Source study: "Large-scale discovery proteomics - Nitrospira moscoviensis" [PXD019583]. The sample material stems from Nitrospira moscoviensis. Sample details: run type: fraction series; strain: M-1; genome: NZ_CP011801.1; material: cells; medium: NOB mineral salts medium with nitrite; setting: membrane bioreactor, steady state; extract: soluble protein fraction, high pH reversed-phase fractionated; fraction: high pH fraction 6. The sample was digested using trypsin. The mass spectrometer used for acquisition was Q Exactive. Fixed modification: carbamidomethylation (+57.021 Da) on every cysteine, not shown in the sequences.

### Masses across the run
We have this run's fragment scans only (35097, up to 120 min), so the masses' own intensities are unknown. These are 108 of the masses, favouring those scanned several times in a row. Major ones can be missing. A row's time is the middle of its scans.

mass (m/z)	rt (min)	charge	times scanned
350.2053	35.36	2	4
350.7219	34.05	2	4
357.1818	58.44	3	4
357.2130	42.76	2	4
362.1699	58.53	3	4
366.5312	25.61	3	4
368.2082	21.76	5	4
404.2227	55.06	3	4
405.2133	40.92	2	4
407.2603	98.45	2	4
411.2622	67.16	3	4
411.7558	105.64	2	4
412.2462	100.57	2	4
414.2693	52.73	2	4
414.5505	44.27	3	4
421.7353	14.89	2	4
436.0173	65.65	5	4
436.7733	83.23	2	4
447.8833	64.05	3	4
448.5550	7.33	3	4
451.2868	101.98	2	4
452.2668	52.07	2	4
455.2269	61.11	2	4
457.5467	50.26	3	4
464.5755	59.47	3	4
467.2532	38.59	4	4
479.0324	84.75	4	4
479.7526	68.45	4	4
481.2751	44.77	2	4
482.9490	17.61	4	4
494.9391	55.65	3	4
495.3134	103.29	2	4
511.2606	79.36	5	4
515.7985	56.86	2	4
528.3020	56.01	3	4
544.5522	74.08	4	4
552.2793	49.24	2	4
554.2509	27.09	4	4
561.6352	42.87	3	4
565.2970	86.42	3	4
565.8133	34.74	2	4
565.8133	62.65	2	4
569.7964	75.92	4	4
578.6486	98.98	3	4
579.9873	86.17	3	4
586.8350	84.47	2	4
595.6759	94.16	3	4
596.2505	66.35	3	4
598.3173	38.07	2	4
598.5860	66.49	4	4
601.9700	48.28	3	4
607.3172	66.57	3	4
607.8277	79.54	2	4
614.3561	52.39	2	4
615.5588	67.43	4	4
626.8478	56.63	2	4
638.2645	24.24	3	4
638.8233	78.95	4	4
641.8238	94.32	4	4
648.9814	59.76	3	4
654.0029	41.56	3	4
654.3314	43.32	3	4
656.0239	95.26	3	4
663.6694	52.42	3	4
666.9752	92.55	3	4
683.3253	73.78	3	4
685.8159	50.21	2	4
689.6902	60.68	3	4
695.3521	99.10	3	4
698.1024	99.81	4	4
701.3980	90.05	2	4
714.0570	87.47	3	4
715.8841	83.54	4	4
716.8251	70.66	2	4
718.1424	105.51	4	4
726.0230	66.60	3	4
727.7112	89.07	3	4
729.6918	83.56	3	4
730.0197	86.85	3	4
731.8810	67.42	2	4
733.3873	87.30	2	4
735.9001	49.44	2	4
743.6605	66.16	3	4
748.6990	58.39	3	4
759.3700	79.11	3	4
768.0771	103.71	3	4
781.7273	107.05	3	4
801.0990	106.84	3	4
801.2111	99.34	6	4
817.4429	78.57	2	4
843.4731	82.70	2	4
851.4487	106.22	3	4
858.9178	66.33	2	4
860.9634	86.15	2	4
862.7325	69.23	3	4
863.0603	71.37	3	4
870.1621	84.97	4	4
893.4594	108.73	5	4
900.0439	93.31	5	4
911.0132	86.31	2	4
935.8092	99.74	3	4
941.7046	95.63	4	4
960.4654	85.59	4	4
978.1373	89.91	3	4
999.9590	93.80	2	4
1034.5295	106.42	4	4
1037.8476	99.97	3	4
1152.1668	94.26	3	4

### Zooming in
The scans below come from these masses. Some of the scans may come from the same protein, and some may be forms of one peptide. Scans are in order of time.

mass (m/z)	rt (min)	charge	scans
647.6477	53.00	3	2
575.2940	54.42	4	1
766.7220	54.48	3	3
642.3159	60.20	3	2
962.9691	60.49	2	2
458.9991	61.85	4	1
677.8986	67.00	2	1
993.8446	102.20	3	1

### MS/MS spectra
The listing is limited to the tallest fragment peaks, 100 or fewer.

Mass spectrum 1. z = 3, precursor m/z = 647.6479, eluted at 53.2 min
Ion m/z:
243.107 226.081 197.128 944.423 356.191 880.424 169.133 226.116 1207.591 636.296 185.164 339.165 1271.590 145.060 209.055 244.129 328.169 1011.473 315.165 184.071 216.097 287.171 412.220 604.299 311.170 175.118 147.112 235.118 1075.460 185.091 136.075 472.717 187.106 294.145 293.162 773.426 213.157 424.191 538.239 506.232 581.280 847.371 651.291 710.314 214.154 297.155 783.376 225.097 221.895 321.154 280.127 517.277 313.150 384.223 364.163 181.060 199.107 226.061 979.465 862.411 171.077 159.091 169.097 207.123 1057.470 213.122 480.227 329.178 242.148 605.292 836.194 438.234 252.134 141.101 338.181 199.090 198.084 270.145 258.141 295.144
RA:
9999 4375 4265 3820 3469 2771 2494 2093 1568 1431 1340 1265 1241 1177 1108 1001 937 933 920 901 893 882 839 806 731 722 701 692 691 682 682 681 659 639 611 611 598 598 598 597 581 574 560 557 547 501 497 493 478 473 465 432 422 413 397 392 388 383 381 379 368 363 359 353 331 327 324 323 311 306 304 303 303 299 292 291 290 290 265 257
Fragment matches: 141.101 = int AP-CO, 145.060 = int SG, 147.112 = y1, 159.091 = immonium W, 169.097 = int AP, 169.133 = int PV-CO, 185.164 = int IV-CO, 187.106 = int VS, 197.128 = int PV, 198.084 = int SGA-H2O, 207.123 = int PH-CO, 213.157 = int IV, 214.154 = int QI-CO, 216.097 = int SGA, 225.097 = b2-H2O, 226.081 = b2-NH3, 226.116 = int GAP, 235.118 = int PH, 242.148 = int QI, 243.107 = b2, 244.129 = int VSG, 294.145 = y2, 313.150 = int SGAP, 315.165 = int VSGA, 328.169 = int PVM, 338.181 = b3-H2O, 339.165 = b3-NH3, 356.191 = b3, 364.163 = int PHE, 424.191 = y6^2, 438.234 = b4-NH3, 472.717 = y7^2, 480.227 = y3, 517.277 = y4-CH4SO, 538.239 = y8^2, 581.280 = y4, 604.299 = y10-CH4SO^2, 636.296 = y10^2, 710.314 = y5, 783.376 = y6-CH4SO, 847.371 = y6, 880.424 = y7-CH4SO, 944.423 = y7, 1011.473 = y8-CH4SO, 1057.470 = y8-H2O, 1075.460 = y8, 1207.591 = y10-CH4SO, 1271.590 = y10
Potential peptides: {"NQIVSGAPVMPHETWM[Oxidation]K": "99%"}

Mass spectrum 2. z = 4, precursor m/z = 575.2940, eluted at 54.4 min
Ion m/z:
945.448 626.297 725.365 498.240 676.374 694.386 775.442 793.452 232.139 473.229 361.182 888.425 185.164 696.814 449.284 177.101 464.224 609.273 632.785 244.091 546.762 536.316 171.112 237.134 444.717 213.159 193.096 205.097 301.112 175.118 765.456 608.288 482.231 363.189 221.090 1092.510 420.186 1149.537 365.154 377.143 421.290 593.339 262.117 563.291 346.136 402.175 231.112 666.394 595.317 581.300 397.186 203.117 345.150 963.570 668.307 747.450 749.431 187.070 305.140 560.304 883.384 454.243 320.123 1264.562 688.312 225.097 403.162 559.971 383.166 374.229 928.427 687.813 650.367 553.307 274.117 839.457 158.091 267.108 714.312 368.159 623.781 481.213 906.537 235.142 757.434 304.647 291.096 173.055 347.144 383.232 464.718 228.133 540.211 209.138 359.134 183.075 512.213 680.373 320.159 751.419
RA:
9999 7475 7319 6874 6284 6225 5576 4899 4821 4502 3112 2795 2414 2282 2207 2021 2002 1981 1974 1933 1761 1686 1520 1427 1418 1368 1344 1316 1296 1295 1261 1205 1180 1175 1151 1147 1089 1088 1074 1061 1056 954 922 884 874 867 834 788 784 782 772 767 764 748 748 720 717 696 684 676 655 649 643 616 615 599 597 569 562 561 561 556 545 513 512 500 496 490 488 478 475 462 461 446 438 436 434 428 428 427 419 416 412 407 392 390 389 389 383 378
Fragment matches: 158.091 = y1-NH3, 171.112 = int IG, 173.055 = int DG, 175.118 = y1, 177.101 = int GF-CO, 185.164 = a2, 187.070 = int AD, 193.096 = int GY-CO, 205.097 = int GF, 209.138 = int VH-CO, 213.159 = b2, 221.090 = int GY, 225.097 = int HS, 228.133 = int VQ, 232.139 = y2, 237.134 = int VH, 244.091 = int GAD, 262.117 = int GFG, 267.108 = int HE, 301.112 = int GADG, 304.647 = y5-H2O^2, 305.140 = y5-NH3^2, 320.123 = int DGF, 320.159 = int GYV, 361.182 = y3, 363.189 = y6^2, 368.159 = int FGY, 377.143 = int DGFG, 383.166 = int HSGT, 421.290 = a4, 444.717 = y7^2, 449.284 = b4, 464.224 = y8-H2O^2, 464.718 = y8-NH3^2, 473.229 = y8^2, 481.213 = y4-NH3, 498.240 = y4, 536.316 = b5, 546.762 = y9^2, 593.339 = b6, 608.288 = y5-H2O, 609.273 = y5-NH3, 623.781 = y11-H2O^2, 626.297 = y5, 632.785 = y11^2, 666.394 = a7, 668.307 = y12^2, 676.374 = b7-H2O, 687.813 = y13-H2O^2, 688.312 = y13-H2O^2+i, 694.386 = b7, 696.814 = y13^2, 725.365 = y6, 765.456 = a8, 775.442 = b8-H2O, 793.452 = b8, 888.425 = y7, 906.537 = b9, 928.427 = y8-NH3, 945.448 = y8, 1092.510 = y9, 1149.537 = y10, 1264.562 = y11
Potential peptides: {"VIVHSGTVIGADGFGYVQHEGR": "99%"}

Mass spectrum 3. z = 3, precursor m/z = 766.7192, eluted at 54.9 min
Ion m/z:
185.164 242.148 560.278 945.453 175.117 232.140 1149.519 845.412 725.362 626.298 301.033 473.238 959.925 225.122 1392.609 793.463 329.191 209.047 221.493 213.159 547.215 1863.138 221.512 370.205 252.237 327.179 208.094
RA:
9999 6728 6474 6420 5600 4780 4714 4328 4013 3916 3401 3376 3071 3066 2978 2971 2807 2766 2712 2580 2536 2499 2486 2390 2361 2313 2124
The same neutral mass as scan 2, in a different charge state and at about the same time. Shared peaks include scan 2's b2, b8, y1, y2, y5, y6, y8 and y8^2.
Fragment matches: 175.117 = y1, 185.164 = a2, 213.159 = b2, 232.140 = y2, 242.148 = int IGA, 473.238 = y8^2, 626.298 = y5, 725.362 = y6, 793.463 = b8, 945.453 = y8, 1392.609 = y13
Potential peptides: {"VIVHSGTVIGADGFGYVQHEGR": "90%"}

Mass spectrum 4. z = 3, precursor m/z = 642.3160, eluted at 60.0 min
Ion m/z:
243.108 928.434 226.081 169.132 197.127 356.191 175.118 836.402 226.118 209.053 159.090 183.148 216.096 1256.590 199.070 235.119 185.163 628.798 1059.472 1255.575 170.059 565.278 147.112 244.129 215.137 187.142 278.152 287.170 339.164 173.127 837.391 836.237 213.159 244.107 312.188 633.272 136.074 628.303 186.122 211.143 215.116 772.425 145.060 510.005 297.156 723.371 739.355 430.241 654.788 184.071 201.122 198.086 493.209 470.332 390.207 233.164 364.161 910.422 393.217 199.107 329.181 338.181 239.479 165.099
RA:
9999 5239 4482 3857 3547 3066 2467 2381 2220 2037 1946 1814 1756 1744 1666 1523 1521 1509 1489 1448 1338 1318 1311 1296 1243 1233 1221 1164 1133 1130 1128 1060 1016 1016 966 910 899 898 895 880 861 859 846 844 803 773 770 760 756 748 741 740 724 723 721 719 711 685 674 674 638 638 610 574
Relative to scan 1, the neutral mass is about 16.00 Da lighter. The peaks in common include scan 1's b2, b3 and y1. Moved by the same mass: that scan's y2 to 278.152, y4 to 565.278, y7 to 928.434, y8 to 1059.472, y10 to 1255.575.
Fragment matches: 147.112 = y1, 159.090 = immonium W, 198.086 = int SGA-H2O, 215.116 = a2, 216.096 = int SGA, 226.081 = b2-NH3, 226.118 = int GAP, 243.108 = b2, 244.129 = int VSG, 278.152 = y2, 338.181 = b3-H2O, 339.164 = b3-NH3, 356.191 = b3, 364.161 = int PHE, 565.278 = y4, 628.303 = y10^2, 910.422 = y7-H2O, 928.434 = y7, 1059.472 = y8, 1255.575 = y10
Potential peptides: {"NQIVSGAPVMPHETWMK": "99%"}

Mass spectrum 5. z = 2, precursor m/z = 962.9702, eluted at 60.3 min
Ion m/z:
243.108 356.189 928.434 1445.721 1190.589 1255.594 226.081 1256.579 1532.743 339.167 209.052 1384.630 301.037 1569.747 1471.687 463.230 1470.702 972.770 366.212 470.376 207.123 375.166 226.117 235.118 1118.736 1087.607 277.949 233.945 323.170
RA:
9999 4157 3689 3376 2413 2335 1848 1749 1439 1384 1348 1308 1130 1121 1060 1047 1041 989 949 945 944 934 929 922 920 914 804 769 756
The same neutral mass as scan 4, at another charge and at about the same time. Shared peaks include that scan's b2, b3, y7 and y10.
Fragment matches: 207.123 = int PH-CO, 226.081 = b2-NH3, 226.117 = int GAP, 235.118 = int PH, 243.108 = b2, 339.167 = b3-NH3, 356.189 = b3, 928.434 = y7, 1255.594 = y10, 1470.702 = y13, 1569.747 = y14
Potential peptides: {"NQIVSGAPVMPHETWMK": "90%"}

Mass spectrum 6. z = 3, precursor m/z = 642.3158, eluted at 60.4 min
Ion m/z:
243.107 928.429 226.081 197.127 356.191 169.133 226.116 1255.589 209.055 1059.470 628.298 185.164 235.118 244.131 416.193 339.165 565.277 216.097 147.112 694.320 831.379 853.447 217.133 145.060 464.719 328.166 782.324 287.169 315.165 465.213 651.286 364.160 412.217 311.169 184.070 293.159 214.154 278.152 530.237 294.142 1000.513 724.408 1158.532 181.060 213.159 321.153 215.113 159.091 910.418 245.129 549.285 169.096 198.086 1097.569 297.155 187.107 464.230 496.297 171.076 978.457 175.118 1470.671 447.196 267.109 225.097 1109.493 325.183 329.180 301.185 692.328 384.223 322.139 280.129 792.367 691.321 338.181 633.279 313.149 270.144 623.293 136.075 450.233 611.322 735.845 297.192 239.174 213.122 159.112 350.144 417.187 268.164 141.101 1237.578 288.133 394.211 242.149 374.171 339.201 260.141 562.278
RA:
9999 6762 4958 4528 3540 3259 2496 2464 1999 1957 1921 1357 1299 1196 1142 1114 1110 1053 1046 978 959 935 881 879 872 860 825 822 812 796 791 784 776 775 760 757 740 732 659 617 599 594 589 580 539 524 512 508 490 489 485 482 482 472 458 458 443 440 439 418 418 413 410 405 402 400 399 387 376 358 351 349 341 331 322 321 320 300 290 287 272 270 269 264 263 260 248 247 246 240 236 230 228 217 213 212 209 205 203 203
The same neutral mass as scan 5, in a different charge state and at about the same time. The peaks in common include that scan's b2, b3, y7, y10 and y13.
Fragment matches: 141.101 = int AP-CO, 145.060 = int SG, 147.112 = y1, 159.091 = immonium W, 159.112 = int VS-CO, 169.096 = int AP, 169.133 = int PV-CO, 185.164 = int IV-CO, 187.107 = int VS, 197.127 = int PV, 198.086 = int SGA-H2O, 213.159 = int IV, 214.154 = int QI-CO, 215.113 = a2, 216.097 = int SGA, 225.097 = b2-H2O, 226.081 = b2-NH3, 226.116 = int GAP, 235.118 = int PH, 242.149 = int QI, 243.107 = b2, 260.141 = y2-H2O, 267.109 = int HE, 268.164 = int APV, 278.152 = y2, 288.133 = int TW, 313.149 = int SGAP, 315.165 = int VSGA, 325.183 = int GAPV, 328.166 = int PVM, 338.181 = b3-H2O, 339.165 = b3-NH3, 356.191 = b3, 364.160 = int PHE, 416.193 = y6^2, 464.230 = y3, 464.719 = y7^2, 530.237 = y8^2, 562.278 = int PVMPH, 565.277 = y4, 628.298 = y10^2, 651.286 = int PHETW, 691.321 = int PVMPHE, 692.328 = y12^2, 694.320 = y5, 735.845 = y13^2, 782.324 = int PHETWM, 831.379 = y6, 910.418 = y7-H2O, 928.429 = y7, 1059.470 = y8, 1158.532 = y9, 1237.578 = y10-H2O, 1255.589 = y10, 1470.671 = y13
Potential peptides: {"NQIVSGAPVMPHETWMK": "99%"}

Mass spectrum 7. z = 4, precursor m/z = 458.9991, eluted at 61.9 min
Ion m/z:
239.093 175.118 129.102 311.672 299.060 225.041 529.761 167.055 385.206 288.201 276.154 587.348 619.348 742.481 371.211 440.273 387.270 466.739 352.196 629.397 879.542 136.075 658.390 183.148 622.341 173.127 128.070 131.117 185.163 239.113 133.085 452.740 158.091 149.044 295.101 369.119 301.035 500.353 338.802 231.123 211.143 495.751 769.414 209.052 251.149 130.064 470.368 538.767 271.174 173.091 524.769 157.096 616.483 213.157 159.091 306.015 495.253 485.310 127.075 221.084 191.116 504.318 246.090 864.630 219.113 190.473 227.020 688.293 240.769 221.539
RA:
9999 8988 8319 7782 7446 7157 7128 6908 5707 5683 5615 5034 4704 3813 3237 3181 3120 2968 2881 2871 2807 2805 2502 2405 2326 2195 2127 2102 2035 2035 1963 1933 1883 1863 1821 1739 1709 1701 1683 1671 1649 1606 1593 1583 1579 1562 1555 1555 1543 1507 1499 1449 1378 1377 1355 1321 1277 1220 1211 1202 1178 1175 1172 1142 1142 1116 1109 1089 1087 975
Fragment matches: 136.075 = immonium Y, 158.091 = y1-NH3, 175.118 = y1, 271.174 = y2-NH3, 276.154 = b5^2, 288.201 = y2, 311.672 = b6^2, 385.206 = b7^2, 387.270 = y3, 466.739 = b8^2, 495.253 = b9^2, 529.761 = b10-H2O^2, 538.767 = b10^2, 587.348 = y5, 622.341 = b6, 658.390 = y6, 769.414 = b7
Potential peptides: {"RGISHAFYGSVAEAVLR": "99%"}

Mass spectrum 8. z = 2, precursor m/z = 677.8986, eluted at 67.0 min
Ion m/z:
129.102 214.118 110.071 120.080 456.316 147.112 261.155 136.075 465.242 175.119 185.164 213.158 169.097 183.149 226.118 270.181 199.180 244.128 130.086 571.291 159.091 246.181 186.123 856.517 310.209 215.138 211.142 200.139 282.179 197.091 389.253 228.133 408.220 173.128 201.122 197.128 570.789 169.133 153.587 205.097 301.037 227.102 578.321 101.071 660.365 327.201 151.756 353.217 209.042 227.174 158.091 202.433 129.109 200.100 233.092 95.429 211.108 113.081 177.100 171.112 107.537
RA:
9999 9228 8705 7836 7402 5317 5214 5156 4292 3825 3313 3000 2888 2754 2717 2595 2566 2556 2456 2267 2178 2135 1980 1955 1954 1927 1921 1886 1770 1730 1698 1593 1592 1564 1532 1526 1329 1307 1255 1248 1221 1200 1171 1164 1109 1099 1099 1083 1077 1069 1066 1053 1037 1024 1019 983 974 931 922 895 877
Fragment matches: 129.102 = y1-H2O, 130.086 = y1-NH3, 147.112 = y1, 186.123 = a2, 197.091 = b2-NH3, 214.118 = b2, 226.118 = int SGV-H2O, 244.128 = int SGV, 246.181 = y2, 310.209 = int PIV, 327.201 = b3, 456.316 = y4
Potential peptides: {"VNLDSGVTIPIVK": "90%"}

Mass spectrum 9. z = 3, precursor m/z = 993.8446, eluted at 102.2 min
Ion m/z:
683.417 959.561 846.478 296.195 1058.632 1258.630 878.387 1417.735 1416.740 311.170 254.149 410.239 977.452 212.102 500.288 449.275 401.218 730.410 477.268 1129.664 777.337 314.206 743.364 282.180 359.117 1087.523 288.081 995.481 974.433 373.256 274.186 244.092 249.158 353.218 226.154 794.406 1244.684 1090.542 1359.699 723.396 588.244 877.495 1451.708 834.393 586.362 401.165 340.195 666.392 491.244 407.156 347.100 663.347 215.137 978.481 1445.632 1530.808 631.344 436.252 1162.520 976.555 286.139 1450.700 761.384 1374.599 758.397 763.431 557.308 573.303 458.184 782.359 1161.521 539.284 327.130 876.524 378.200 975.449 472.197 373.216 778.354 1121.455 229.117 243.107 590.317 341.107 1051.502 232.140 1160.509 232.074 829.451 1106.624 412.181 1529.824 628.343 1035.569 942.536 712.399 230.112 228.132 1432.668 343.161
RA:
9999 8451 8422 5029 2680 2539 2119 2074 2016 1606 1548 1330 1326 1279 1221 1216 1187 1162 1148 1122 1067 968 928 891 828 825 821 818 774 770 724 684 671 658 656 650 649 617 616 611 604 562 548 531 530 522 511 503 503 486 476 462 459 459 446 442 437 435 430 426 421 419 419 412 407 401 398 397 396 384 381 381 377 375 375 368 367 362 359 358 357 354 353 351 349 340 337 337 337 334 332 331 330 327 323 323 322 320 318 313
Fragment matches: 212.102 = int PN, 215.137 = int TL, 228.132 = int VGA, 232.074 = int CA, 244.092 = int GAD, 254.149 = int PGV, 274.186 = y2, 286.139 = int IGD, 288.081 = int GDD, 296.195 = b3-H2O, 311.170 = int PNV, 314.206 = b3, 343.161 = int VGAD, 347.100 = int ADC, 359.117 = int GDDA, 373.256 = y3, 378.200 = int TLY, 401.165 = int IGDD, 401.218 = int PGVF, 410.239 = int PNVV, 449.275 = a4, 477.268 = b4, 500.288 = int PGVFV, 557.308 = int PGVFVG, 586.362 = y5, 631.344 = b6, 666.392 = y6-NH3, 683.417 = y6, 712.399 = b7-H2O, 730.410 = b7, 829.451 = y7-NH3, 846.478 = y7, 942.536 = y8-NH3, 959.561 = y8, 1058.632 = y9, 1129.664 = y10, 1244.684 = y11, 1416.740 = y13, 1417.735 = y13+i, 1450.700 = b14, 1451.708 = b14+i, 1529.824 = y14
Potential peptides: {"VTLYPGVFVGADCAIGDDAVLYPNVVVR": "99%"}

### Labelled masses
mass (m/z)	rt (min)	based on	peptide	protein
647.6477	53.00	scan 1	NQIVSGAPVMPHETWM[Oxidation]K	lpxD
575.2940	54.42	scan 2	VIVHSGTVIGADGFGYVQHEGR	lpxD
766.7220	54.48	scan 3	VIVHSGTVIGADGFGYVQHEGR	lpxD
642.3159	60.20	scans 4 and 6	NQIVSGAPVMPHETWMK	lpxD
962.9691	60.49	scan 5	NQIVSGAPVMPHETWMK	lpxD
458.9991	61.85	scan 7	RGISHAFYGSVAEAVLR	Putative Universal stress protein (A0A0K2GHW2)
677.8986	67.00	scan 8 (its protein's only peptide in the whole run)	VNLDSGVTIPIVK	Uncharacterized protein (A0A0K2GFC0) (rests on one peptide)
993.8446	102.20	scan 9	VTLYPGVFVGADCAIGDDAVLYPNVVVR	lpxD

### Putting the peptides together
- Scans 1, 2, 3, 4, 5, 6 and 9: 3 peptides of UDP-3-O-acylglucosamine N-acyltransferase (lpxD, A0A0K2GBE5). These scans cover residues 139-166, 175-196 and 303-319 of its 363 residues.